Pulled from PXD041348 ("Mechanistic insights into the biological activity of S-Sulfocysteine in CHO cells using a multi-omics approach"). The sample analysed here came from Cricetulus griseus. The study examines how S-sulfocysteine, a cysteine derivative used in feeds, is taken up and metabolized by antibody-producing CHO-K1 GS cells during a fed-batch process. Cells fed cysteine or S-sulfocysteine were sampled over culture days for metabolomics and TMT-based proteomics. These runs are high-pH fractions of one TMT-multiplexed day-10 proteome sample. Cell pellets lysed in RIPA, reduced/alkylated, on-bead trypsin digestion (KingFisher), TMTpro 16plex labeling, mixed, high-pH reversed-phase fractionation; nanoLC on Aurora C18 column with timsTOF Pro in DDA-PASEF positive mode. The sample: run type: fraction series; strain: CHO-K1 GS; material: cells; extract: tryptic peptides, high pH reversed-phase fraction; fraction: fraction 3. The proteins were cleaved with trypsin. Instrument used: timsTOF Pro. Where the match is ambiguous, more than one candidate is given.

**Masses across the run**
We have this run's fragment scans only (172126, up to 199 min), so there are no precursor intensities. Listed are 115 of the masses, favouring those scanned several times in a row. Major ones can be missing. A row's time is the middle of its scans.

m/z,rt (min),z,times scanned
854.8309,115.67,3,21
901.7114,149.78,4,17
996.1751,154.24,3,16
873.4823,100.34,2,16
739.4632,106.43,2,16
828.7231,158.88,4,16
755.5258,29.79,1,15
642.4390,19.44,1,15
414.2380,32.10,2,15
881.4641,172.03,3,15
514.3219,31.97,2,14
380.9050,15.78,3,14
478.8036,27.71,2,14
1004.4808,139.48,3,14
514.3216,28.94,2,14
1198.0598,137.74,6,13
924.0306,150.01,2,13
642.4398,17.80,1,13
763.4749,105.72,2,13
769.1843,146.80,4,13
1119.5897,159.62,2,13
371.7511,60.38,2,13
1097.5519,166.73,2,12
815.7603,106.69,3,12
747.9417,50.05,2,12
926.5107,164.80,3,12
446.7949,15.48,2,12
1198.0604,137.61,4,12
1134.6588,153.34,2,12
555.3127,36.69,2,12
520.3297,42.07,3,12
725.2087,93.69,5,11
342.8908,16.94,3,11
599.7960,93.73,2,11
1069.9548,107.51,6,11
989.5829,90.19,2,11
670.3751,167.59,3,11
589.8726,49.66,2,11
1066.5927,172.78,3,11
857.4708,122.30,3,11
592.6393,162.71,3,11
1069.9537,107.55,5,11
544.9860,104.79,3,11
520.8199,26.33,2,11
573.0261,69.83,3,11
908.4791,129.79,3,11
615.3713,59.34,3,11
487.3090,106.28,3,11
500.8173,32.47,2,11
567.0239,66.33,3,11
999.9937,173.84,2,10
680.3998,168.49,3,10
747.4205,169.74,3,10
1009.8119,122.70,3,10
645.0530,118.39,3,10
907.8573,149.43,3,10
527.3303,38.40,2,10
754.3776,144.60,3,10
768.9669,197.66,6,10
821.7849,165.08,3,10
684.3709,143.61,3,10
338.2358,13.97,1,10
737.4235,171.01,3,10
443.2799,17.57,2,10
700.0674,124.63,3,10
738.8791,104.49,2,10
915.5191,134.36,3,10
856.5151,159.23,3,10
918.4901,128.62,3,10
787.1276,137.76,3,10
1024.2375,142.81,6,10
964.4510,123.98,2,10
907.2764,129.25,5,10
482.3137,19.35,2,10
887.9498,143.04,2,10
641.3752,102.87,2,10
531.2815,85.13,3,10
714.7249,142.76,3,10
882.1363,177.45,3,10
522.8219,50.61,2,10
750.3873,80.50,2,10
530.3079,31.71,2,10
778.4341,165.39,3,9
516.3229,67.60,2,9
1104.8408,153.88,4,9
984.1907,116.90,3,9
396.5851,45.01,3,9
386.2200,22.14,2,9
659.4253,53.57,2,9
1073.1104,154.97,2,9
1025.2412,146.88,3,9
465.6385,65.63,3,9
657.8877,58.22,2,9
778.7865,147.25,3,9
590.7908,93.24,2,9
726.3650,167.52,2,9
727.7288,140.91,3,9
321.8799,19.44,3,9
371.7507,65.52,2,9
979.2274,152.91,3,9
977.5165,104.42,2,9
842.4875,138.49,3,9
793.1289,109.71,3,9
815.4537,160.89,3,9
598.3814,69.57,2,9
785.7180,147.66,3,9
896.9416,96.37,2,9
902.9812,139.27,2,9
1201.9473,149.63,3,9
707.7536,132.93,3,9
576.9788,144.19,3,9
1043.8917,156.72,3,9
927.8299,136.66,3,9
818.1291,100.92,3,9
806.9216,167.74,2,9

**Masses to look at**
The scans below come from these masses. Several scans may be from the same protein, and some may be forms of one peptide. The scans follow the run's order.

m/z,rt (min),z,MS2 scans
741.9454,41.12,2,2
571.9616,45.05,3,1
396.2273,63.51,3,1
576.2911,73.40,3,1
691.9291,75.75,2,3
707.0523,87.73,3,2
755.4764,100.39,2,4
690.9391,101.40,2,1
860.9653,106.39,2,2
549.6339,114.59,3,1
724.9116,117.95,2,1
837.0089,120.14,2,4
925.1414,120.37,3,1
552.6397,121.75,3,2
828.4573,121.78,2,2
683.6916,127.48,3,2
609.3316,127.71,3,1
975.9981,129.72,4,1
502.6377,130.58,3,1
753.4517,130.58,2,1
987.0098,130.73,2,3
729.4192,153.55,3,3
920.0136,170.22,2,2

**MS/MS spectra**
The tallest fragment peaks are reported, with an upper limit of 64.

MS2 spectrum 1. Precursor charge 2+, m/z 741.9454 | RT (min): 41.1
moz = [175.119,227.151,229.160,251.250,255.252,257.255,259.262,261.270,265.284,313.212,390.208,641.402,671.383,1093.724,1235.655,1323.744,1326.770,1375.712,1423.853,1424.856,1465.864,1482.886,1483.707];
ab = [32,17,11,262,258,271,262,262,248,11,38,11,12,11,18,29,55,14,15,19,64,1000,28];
Peak labels: 175.119 y1 +R; 390.208 y3 +SQ; 1482.886 precursor
Best match: (tmtpro)-QK(tmtpro)LDSQR [probable, 90%]

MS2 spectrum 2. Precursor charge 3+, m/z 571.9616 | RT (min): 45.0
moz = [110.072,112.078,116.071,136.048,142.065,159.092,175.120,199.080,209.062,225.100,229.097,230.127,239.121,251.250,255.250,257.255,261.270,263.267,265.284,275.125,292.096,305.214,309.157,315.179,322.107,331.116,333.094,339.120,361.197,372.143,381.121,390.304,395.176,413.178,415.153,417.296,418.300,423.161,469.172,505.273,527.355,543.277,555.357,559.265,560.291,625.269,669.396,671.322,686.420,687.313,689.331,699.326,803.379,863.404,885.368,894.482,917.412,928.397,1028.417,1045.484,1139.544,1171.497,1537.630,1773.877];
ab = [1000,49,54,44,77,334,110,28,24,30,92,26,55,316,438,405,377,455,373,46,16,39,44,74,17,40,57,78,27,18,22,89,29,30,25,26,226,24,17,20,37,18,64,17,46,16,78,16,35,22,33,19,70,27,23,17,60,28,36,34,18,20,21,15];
Peak labels: 175.120 y1 +R; 361.197 y2 +W; 560.291 y4 +QA; 689.331 y5 +E; 803.379 y6 +N; 917.412 y7 +N; 1045.484 y8 +Q; 418.300 b1 +(tmtpro)-I; 555.357 b2 +H; 669.396 b3 +N; 543.277 y4-NH3; 671.322 y5-H2O; 894.482 b5-NH3; 390.304 a1; 527.355 a2; 110.072 immonium H; 159.092 immonium W; 305.214 whole tag
Best match: (tmtpro)-IHNQNNEQAWR [confident, 99%]

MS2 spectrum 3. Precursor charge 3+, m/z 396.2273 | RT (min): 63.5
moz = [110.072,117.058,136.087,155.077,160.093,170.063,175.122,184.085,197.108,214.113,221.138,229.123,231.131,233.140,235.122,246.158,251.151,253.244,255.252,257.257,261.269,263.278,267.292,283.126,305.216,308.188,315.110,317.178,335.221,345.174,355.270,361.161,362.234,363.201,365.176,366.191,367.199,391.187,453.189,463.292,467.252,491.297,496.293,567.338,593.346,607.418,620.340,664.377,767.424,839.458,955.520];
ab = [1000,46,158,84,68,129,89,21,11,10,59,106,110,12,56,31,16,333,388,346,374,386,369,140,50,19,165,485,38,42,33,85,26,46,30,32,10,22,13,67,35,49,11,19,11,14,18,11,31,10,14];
Peak labels: 175.122 y1 +R; 246.158 y2 +A; 567.338 y5 +ALH; 491.297 b1 +(tmtpro)-W; 620.340 b2 +E; 366.191 y3-NH3; 110.072 immonium H; 305.216 whole tag
Best match: (tmtpro)-WEALHAR [confident, 98%]

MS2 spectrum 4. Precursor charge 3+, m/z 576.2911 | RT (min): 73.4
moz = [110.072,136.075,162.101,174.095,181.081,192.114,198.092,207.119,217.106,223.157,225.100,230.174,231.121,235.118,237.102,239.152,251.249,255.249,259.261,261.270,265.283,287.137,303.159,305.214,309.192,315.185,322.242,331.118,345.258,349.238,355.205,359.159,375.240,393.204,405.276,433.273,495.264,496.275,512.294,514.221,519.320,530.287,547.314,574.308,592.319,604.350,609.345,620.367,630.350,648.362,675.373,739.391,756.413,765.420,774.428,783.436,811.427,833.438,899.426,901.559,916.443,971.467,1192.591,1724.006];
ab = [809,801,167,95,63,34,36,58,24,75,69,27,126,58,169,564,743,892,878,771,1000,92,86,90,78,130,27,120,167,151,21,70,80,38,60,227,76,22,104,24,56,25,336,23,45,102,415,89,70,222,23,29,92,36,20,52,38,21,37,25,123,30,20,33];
Peak labels: 512.294 y4; 609.345 y5 +P; 756.413 y6 +F; 916.443 y7 +C(cam); 433.273 b1 +(tmtpro)-Q; 547.314 b2 +N; 648.362 b3 +T; 811.427 b4 +Y; 971.467 b5 +C(cam); 495.264 y4-NH3; 592.319 y5-NH3; 739.391 y6-NH3; 899.426 y7-NH3; 530.287 b2-NH3; 630.350 b3-H2O; 405.276 a1; 519.320 a2; 620.367 a3; 783.436 a4; 110.072 immonium H; 136.075 immonium Y; 305.214 whole tag
Best match: (tmtpro)-QNTYC(cam)FPHSLR [confident, 99%]

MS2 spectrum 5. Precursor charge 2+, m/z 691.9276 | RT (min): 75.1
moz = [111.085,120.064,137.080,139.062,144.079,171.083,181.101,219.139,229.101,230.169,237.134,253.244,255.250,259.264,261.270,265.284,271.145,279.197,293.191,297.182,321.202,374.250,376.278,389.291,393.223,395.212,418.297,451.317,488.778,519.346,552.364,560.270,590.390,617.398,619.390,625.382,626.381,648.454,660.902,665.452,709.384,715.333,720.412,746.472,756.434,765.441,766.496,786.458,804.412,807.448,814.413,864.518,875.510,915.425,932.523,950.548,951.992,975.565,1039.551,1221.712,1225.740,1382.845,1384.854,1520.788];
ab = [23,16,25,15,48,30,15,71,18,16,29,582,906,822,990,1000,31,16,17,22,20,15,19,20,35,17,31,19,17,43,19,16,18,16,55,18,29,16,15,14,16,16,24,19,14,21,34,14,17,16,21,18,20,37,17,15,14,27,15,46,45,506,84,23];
Peak labels: 451.317 y1 +K(tmtpro); 864.518 y5; 418.297 b1 +(tmtpro)-L; 519.346 b2 +T; 746.472 b4 +NI; 875.510 b5 +E; 932.523 b6 +G; 1382.845 precursor
Best match: (tmtpro)-LTNIEGK(tmtpro) [probable, 90%]

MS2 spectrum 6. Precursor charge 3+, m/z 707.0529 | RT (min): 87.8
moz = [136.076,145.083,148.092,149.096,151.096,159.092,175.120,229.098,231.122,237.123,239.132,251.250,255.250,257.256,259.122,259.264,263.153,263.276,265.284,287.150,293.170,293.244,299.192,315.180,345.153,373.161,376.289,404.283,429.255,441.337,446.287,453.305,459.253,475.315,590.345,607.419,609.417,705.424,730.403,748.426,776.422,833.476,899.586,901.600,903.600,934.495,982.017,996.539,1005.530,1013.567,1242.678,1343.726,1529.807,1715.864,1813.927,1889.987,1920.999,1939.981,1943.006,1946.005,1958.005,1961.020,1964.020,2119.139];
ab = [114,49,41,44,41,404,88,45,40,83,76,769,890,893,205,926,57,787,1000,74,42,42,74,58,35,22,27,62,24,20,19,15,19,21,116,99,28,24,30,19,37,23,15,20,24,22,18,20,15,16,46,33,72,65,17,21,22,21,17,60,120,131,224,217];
Peak labels: 175.120 y1 +R; 607.419 y2 +K(tmtpro); 1013.567 y5 +YQD; 1242.678 y8 +GAT; 1343.726 y9 +T; 1529.807 y10 +W; 1715.864 y12 +AD; 404.283 b1 +(tmtpro)-V; 475.315 b2 +A; 590.345 b3 +D; 776.422 b4 +W; 934.495 b6 +TG; 1005.530 b7 +A; 705.424 y3-NH3; 833.476 y4-NH3; 996.539 y5-NH3; 376.289 a1; 748.426 a4; 2119.139 precursor; 136.076 immonium Y; 159.092 immonium W
Best match: (tmtpro)-VADWTGATYQDK(tmtpro)R [probable, 90%]

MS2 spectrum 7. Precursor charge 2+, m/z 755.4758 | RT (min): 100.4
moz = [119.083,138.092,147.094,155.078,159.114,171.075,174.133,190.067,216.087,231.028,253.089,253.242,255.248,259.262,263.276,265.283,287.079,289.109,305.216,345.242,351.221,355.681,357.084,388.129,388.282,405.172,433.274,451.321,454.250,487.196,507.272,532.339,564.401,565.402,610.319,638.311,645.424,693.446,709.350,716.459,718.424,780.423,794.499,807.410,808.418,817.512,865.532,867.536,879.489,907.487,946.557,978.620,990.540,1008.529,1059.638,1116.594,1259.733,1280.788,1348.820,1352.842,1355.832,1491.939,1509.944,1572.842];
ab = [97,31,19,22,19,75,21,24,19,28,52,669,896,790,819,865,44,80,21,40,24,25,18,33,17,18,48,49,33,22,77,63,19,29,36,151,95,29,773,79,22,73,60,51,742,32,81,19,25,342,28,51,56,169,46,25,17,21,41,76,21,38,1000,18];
Peak labels: 451.321 y1 +K(tmtpro); 564.401 y2 +L; 693.446 y3 +E; 794.499 y4 +T; 865.532 y5 +A; 978.620 y6 +I; 433.274 b2 +(tmtpro)-GA; 532.339 b3 +V; 645.424 b4 +I; 716.459 b5 +A; 817.512 b6 +T; 946.557 b7 +E; 1059.638 b8 +L; 1509.944 precursor; 305.216 whole tag
Best match: (tmtpro)-GAVIATELK(tmtpro) [probable, 90%]

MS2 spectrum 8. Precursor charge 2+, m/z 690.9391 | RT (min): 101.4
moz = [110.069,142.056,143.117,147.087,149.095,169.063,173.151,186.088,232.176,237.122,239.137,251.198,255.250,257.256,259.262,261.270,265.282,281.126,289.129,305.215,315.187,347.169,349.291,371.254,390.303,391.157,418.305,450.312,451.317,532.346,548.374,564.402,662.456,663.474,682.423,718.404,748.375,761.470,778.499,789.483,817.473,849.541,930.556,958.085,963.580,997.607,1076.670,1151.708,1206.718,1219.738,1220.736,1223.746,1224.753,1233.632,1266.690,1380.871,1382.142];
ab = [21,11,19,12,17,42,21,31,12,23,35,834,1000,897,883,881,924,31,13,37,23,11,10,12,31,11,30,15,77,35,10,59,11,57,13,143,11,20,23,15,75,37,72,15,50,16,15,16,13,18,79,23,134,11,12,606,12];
Peak labels: 451.317 y1 +K(tmtpro); 564.402 y2 +L; 663.474 y3 +V; 778.499 y4 +D; 849.541 y5 +A; 963.580 y6 +N; 418.305 b1 +(tmtpro)-L; 532.346 b2 +N; 718.404 b4 +AD; 817.473 b5 +V; 930.556 b6 +L; 761.470 y4-NH3; 390.303 a1; 789.483 a5; 682.423 precursor-NH3²⁺; 1380.871 precursor; 305.215 whole tag
Best match: (tmtpro)-LNADVLK(tmtpro) [probable, 90%]

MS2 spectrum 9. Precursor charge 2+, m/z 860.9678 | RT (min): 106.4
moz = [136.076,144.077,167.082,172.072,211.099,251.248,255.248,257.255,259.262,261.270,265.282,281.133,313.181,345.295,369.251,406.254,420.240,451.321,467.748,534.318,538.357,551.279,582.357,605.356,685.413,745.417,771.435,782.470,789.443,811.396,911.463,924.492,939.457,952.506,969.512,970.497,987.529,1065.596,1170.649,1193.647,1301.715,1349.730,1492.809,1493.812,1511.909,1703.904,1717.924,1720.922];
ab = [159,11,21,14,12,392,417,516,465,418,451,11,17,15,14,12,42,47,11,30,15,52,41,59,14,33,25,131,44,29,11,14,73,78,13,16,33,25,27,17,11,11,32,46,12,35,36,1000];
Peak labels: 451.321 y1 +K(tmtpro); 538.357 y2 +S; 685.413 y3 +F; 782.470 y4 +P; 1170.649 y7 +PYQ; 420.240 b1 +(tmtpro)-D; 551.279 b2 +M; 811.396 b4 +PY; 939.457 b5 +Q; 911.463 a5; 1720.922 precursor; 136.076 immonium Y
Best match: (tmtpro)-DMPYQPFSK(tmtpro) [probable, 90%]
Likely also present: (tmtpro)-TQAPSYLQQNGVQNYMK(tmtpro) (3+, m/z 860.12): 534.318 b2; 582.357 y2; 605.356 b3; 745.417 y3; 789.443 b5; 952.506 b6; 987.529 y5; 1193.647 b8

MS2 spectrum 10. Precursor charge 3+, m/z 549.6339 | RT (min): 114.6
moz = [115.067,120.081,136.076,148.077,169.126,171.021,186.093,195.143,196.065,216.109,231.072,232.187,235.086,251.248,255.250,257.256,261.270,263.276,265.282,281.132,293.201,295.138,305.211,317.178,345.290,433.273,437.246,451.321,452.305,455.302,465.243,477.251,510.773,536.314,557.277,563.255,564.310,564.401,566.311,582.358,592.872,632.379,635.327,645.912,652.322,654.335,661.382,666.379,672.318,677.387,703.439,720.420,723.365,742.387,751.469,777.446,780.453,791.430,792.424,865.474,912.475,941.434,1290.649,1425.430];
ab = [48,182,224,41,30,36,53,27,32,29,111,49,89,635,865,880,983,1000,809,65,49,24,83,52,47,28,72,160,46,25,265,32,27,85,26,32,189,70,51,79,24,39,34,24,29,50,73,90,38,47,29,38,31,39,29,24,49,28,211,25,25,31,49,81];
Peak labels: 451.321 y1 +K(tmtpro); 582.358 y2 +M; 742.387 y3 +C(cam); 465.243 b1 +(tmtpro)-C(cam); 564.310 b2 +V; 677.387 b3 +I; 792.424 b4 +D; 437.246 a1; 536.314 a2; 305.211 whole tag
Best match: (tmtpro)-C(cam)VIDIC(cam)MK(tmtpro) [probable, 90%]

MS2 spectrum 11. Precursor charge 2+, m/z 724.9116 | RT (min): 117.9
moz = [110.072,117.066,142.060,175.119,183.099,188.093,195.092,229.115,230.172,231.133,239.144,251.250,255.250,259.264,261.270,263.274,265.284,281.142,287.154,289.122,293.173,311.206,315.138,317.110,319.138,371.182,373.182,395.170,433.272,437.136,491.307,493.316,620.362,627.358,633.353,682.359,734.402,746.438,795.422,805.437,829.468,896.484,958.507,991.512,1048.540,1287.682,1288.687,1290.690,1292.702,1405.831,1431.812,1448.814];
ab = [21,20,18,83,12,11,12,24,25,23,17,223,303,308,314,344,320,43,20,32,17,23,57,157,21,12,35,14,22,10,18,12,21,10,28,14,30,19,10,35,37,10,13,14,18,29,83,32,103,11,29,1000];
Peak labels: 175.119 y1 +R; 829.468 y7; 958.507 y8 +E; 620.362 b3 +(tmtpro)-SVE; 734.402 b4 +N; 805.437 b5 +A; 991.512 b6 +W; 1048.540 b7 +G; 627.358 y5-NH3; 1448.814 precursor
Best match: (tmtpro)-SVENAWGILR [probable, 90%]

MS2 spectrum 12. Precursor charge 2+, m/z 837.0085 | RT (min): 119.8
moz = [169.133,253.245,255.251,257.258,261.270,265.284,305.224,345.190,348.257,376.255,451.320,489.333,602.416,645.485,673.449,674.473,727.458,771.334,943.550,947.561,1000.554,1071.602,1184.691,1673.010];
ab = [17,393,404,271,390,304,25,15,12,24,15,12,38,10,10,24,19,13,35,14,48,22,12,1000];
Peak labels: 451.320 y1 +K(tmtpro); 727.458 y3 +YL; 943.550 y5 +SE; 1000.554 y6 +G; 1071.602 y7 +A; 1184.691 y8 +L; 376.255 b1 +(tmtpro)-A; 489.333 b2 +L; 602.416 b3 +L; 673.449 b4 +A; 348.257 a1; 1673.010 precursor
Best match: (tmtpro)-ALLAGSEYLK(tmtpro) [probable, 90%]

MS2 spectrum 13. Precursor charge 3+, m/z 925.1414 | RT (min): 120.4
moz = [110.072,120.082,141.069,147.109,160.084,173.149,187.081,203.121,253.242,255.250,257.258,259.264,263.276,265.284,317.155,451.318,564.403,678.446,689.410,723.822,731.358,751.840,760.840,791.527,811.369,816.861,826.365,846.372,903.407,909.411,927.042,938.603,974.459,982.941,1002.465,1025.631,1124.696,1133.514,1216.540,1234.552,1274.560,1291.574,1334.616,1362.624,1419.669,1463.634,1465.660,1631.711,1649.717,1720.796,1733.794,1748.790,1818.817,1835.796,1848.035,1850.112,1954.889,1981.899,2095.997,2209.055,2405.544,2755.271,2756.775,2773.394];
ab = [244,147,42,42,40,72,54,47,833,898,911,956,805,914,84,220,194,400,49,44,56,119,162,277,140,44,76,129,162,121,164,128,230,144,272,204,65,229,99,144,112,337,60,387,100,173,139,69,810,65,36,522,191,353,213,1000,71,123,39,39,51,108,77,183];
Peak labels: 451.318 y1 +K(tmtpro); 564.403 y2 +I; 678.446 y3 +N; 791.527 y4 +I; 938.603 y5 +F; 1025.631 y6 +S; 1124.696 y7 +V; 731.358 b3 +(tmtpro)-C(cam)EH; 846.372 b4 +D; 903.407 b5 +G; 1002.465 b6 +V; 1133.514 b7 +M; 1234.552 b8 +T; 1291.574 b9 +G; 1362.624 b10 +A; 1463.634 b11 +T; 760.840 b12²⁺ +G; 1649.717 b13 +E; 1748.790 b14 +V; 1835.796 b15 +S; 2095.997 b17 +FI; 1216.540 b8-H2O; 751.840 b12-H2O²⁺; 1631.711 b13-H2O; 909.411 b15-H2O²⁺; 982.941 b16-H2O²⁺; 1334.616 a10; 1720.796 a14; 110.072 immonium H; 120.082 immonium F
Best match: (tmtpro)-C(cam)EHDGVMTGATGEVSFINIK(tmtpro) [confident, 99%]

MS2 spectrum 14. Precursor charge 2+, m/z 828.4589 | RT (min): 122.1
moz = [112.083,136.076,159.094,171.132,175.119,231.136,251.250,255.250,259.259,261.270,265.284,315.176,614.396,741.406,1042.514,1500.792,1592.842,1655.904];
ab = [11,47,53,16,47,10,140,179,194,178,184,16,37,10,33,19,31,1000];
Peak labels: 175.119 y1 +R; 614.396 y5; 741.406 b4; 1042.514 b6 +WD; 1655.904 precursor; 136.076 immonium Y; 159.094 immonium W
Best match: (tmtpro)-SVYSWDIVVQR [probable, 90%]

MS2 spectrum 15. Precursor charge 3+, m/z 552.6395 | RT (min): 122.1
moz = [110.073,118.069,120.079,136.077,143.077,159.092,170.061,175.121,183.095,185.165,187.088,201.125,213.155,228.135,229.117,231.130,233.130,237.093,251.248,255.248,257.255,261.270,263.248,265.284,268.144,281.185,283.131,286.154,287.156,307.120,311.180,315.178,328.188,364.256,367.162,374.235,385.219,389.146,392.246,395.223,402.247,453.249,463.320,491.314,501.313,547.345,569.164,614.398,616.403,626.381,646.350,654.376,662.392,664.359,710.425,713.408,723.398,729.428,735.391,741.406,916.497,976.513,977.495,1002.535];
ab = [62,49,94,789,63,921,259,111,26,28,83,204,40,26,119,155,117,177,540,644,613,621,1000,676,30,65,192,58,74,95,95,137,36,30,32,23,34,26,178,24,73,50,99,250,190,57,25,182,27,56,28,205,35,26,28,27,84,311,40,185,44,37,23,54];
The same neutral mass as scan 14, at another charge and at about the same time. Shared peaks include scan 14's b4, y1 and y5.
Peak labels: 175.121 y1 +R; 402.247 y3 +VQ; 501.313 y4 +V; 614.398 y5 +I; 729.428 y6 +D; 1002.535 y8 +SW; 392.246 b1 +(tmtpro)-S; 491.314 b2 +V; 654.376 b3 +Y; 741.406 b4 +S; 286.154 y2-NH3; 385.219 y3-NH3; 723.398 b4-H2O; 364.256 a1; 463.320 a2; 626.381 a3; 328.188 internal DIV; 389.146 internal SWD; 136.077 immonium Y; 159.092 immonium W
Best match: (tmtpro)-SVYSWDIVVQR [confident, 99%]

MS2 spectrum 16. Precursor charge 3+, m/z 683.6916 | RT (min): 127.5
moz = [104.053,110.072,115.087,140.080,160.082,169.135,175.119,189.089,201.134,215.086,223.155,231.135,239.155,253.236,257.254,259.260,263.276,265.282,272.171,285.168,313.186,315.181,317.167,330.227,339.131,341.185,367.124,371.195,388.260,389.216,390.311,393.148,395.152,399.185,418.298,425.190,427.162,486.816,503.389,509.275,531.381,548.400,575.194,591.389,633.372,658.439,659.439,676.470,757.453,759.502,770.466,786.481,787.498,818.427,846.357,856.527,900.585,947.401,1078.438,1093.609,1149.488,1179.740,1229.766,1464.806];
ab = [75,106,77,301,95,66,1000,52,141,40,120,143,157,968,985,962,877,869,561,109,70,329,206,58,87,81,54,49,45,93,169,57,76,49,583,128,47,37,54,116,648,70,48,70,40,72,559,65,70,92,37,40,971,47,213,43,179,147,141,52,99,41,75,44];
Peak labels: 175.119 y1 +R; 272.171 y2 +P; 846.357 y8; 947.401 y9 +T; 1078.438 y10 +M; 1149.488 y11 +A; 418.298 b1 +(tmtpro)-L; 531.381 b2 +L; 659.439 b3 +Q; 787.498 b4 +Q; 900.585 b5 +L; 770.466 b4-NH3; 503.389 a2; 759.502 a4; 313.186 internal QLA; 104.053 immonium M
Best match: (tmtpro)-LLQQLAMTGSEEGDPR [confident, 99%]

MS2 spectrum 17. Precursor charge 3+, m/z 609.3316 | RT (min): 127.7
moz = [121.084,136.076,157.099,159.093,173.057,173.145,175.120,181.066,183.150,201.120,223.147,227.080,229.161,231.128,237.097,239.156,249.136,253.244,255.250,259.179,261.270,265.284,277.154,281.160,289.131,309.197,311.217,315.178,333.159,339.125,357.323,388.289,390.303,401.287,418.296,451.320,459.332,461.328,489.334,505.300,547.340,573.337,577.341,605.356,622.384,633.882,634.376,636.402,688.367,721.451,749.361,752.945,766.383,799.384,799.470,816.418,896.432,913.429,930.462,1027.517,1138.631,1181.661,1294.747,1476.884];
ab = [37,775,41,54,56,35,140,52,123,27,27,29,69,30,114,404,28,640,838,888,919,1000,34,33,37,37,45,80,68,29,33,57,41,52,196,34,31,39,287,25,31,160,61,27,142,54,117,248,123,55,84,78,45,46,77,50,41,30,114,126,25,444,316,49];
Peak labels: 175.120 y1 +R; 401.287 y3 +IL; 573.337 y5 +GD; 688.367 y6 +D; 816.418 y7 +Q; 930.462 y8 +N; 1027.517 y9 +P; 418.296 b1 +(tmtpro)-L; 489.334 b2 +A; 636.402 b3 +F; 799.470 b4 +Y; 1138.631 b7 +PNQ; 799.384 y7-NH3; 913.429 y8-NH3; 390.303 a1; 136.076 immonium Y
Best match: (tmtpro)-LAFYPNQDGDILR [confident, 99%]

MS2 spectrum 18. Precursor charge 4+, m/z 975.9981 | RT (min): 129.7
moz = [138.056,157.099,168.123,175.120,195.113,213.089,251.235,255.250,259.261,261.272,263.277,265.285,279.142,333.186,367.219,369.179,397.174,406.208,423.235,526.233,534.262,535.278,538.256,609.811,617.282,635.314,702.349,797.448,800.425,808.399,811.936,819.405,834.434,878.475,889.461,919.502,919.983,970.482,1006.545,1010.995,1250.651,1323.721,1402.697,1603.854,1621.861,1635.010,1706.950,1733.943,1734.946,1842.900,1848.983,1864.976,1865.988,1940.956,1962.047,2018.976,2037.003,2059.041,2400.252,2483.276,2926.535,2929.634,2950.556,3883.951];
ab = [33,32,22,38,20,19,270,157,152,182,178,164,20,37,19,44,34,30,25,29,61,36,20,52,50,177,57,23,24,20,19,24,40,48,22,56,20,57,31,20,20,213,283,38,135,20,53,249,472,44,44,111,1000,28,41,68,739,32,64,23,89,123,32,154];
Peak labels: 175.120 y1 +R; 878.475 y8; 1006.545 y9 +Q; 609.811 y11²⁺ +PD; 1402.697 y13 +PS; 1842.900 y17; 970.482 y18²⁺ +P; 2037.003 y19 +P; 1323.721 b6; 1733.943 b10; 1864.976 b11 +M; 1962.047 b12 +P; 2059.041 b13 +P; 2018.976 y19-H2O; 397.174 internal PSPD; 406.208 internal PPPN; 635.314 internal PPPNQT; 1734.946 b10 isotope
Best match: (tmtpro)-DK(tmtpro)ENLDP(ox)SN(-nh3)LMPPPNQTPSPDQPFALSTSR [unlikely, 25%]; (tmtpro)-DK(tmtpro)ENLDPSN(-nh3)LM(ox)PPPNQTPSPDQPFALSTSR [unlikely, 5%]
Too few site-determining ions to place the modification firmly.

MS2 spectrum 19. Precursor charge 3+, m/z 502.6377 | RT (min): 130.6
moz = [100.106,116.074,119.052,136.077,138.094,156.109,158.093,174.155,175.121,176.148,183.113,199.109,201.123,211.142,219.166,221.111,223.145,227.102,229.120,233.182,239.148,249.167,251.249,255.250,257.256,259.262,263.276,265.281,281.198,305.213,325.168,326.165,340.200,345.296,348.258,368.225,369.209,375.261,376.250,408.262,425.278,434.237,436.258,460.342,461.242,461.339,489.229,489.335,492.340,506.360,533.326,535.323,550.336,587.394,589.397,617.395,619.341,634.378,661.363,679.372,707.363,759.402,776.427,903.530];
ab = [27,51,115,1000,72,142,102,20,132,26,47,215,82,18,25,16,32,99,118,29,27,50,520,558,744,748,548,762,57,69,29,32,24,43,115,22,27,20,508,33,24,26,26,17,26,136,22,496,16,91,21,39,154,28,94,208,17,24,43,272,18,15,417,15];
Peak labels: 175.121 y1 +R; 550.336 y4 +VYL; 679.372 y5 +E; 776.427 y6 +P; 376.250 b1 +(tmtpro)-A; 489.335 b2 +L; 617.395 b3 +Q; 158.093 y1-NH3; 434.237 y3-NH3; 661.363 y5-H2O; 759.402 y6-NH3; 436.258 y7-H2O²⁺; 348.258 a1; 461.339 a2; 589.397 a3; 136.077 immonium Y; 305.213 whole tag
Best match: (tmtpro)-ALQIPEVYLR [confident, 99%]

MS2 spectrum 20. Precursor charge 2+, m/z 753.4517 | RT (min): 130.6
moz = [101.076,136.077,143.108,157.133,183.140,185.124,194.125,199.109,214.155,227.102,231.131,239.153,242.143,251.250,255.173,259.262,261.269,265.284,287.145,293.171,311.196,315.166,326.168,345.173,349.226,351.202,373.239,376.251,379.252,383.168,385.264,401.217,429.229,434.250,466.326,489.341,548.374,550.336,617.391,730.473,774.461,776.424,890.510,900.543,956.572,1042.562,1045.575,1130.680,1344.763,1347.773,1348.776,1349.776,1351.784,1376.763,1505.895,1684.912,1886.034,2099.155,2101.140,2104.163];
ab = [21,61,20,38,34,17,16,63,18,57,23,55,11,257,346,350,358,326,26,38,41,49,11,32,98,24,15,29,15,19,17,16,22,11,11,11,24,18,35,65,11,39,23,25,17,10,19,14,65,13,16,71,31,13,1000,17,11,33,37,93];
Same neutral mass as scan 19, at another charge and at about the same time. Shared peaks include that scan's b1, b2, b3, y4 and y6.
Peak labels: 550.336 y4; 776.424 y6 +PE; 376.251 b1 +(tmtpro)-A; 489.341 b2 +L; 617.391 b3 +Q; 730.473 b4 +I; 956.572 b6 +PE; 1505.895 precursor; 136.077 immonium Y
Best match: (tmtpro)-ALQIPEVYLR [probable, 90%]

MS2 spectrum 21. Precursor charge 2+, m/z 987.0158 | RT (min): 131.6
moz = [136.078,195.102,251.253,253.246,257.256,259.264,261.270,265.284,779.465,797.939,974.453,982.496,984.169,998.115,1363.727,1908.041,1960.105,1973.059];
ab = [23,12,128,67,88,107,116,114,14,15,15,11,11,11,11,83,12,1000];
Peak labels: -
Best match: not identified

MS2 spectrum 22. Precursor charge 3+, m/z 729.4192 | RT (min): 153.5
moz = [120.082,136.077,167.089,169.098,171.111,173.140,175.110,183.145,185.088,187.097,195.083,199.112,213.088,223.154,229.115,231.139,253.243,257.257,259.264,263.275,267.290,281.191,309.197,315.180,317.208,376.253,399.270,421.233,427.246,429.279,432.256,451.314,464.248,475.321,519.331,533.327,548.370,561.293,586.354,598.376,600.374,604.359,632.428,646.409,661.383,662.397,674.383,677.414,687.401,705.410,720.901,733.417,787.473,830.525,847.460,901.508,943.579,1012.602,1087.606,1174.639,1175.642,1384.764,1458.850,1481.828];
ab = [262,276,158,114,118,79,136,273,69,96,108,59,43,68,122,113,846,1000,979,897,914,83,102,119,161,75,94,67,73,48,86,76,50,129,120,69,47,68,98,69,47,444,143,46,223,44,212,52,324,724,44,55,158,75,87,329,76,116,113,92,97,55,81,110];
Peak labels: 432.256 y4; 561.293 y5 +E; 674.383 y6 +L; 787.473 y7 +L; 901.508 y8 +N; 1087.606 y10 +SV; 1174.639 y11 +S; 1384.764 y13 +PL; 1481.828 y14 +P; 376.253 b1 +(tmtpro)-A; 475.321 b2 +V; 604.359 b3 +E; 705.410 b4 +T; 1012.602 b7 +PPL; 847.460 y16-H2O²⁺; 586.354 b3-H2O; 687.401 b4-H2O; 677.414 a4; 1175.642 y11 isotope
Best match: (tmtpro)-AVETPPLSSVNLLEGLSR [confident, 99%]

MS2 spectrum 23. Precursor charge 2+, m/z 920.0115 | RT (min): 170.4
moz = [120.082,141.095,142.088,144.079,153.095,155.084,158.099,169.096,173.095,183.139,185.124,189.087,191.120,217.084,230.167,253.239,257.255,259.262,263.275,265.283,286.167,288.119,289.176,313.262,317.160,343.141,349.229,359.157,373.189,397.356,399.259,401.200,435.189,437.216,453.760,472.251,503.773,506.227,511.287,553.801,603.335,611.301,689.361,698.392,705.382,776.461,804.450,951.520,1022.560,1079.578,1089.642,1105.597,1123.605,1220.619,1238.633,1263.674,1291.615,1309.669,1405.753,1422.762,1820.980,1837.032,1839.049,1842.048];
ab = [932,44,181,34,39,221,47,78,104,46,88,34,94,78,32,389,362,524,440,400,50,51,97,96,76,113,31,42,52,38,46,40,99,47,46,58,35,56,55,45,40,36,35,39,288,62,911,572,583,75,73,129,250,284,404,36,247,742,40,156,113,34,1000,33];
Peak labels: 705.382 b4; 804.450 b5 +V; 951.520 b6 +F; 1022.560 b7 +A; 1123.605 b8 +T; 1238.633 b9 +D; 1309.669 b10 +A; 1422.762 b11 +I; 399.259 y4-H2O; 1105.597 b8-H2O; 1220.619 b9-H2O; 776.461 a5; 288.119 internal ATD; 359.157 internal ATDA; 401.200 internal TDAI; 435.189 internal FATD; 120.082 immonium F
Best match: (tmtpro)-TQGNVFATDAILATL [confident, 99%]

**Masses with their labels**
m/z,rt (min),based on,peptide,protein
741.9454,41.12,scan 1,(tmtpro)-QK(tmtpro)LDSQR,Eif3d
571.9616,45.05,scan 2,(tmtpro)-IHNQNNEQAWR,Holocytochrome c-type synthase (G3IDF9)
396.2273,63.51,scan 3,(tmtpro)-WEALHAR,Holocytochrome c-type synthase (G3IDF9)
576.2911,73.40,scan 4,(tmtpro)-QNTYC(cam)FPHSLR,Gapvd1
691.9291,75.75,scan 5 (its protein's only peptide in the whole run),(tmtpro)-LTNIEGK(tmtpro),Probable inactive allantoicase (G3I3C7) (rests on one peptide)
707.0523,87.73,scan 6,(tmtpro)-VADWTGATYQDK(tmtpro)R,Eif3d
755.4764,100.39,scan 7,(tmtpro)-GAVIATELK(tmtpro),Eif3d
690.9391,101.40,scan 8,(tmtpro)-LNADVLK(tmtpro),Gapvd1
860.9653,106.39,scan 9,(tmtpro)-DMPYQPFSK(tmtpro),Eif3d
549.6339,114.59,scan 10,(tmtpro)-C(cam)VIDIC(cam)MK(tmtpro),Eif3d
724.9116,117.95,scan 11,(tmtpro)-SVENAWGILR,Eif3d
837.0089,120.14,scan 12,(tmtpro)-ALLAGSEYLK(tmtpro),Eif3d
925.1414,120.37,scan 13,(tmtpro)-C(cam)EHDGVMTGATGEVSFINIK(tmtpro),Eif3d
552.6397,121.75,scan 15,(tmtpro)-SVYSWDIVVQR,Eif3d
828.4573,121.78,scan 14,(tmtpro)-SVYSWDIVVQR,Eif3d
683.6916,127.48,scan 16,(tmtpro)-LLQQLAMTGSEEGDPR,Gapvd1
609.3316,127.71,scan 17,(tmtpro)-LAFYPNQDGDILR,Gapvd1
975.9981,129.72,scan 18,(tmtpro)-DK(tmtpro)ENLDP(ox)SN(-nh3)LMPPPNQTPSPDQPFALSTSR (only a guess),"Holocytochrome c-type synthase (G3IDF9), if the peptide is right"
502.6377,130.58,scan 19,(tmtpro)-ALQIPEVYLR,Gapvd1
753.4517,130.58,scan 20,(tmtpro)-ALQIPEVYLR,Gapvd1
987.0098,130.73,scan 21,no label,-
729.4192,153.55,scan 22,(tmtpro)-AVETPPLSSVNLLEGLSR,Gapvd1
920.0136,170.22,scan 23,(tmtpro)-TQGNVFATDAILATL,Eif3d

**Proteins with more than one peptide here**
- Scans 1, 6, 7, 9, 10, 11, 12, 13, 14, 15 and 23: 10 peptides of Eukaryotic translation initiation factor 3 subunit D (Eif3d, A0A061IEG5). These scans cover residues 27-35, 42-54, 241-255, 261-271, 375-394, 411-426, 439-448 and 483-500 of its 548 residues.
- Scans 2 and 3: 2 peptides of Holocytochrome c-type synthase (LOC100763541, G3IDF9). These scans cover residues 157-167 and 172-178 of its 272 residues. Scan 18 may belong here too.
- Scans 4, 8, 16, 17, 19, 20 and 22: 6 peptides of GTPase-activating protein and VPS9 domain-containing protein 1 (Gapvd1, A0A8C2QG51). These scans cover residues 30-36, 271-281, 347-362, 387-404, 1335-1347 and 1368-1377 of its 1485 residues.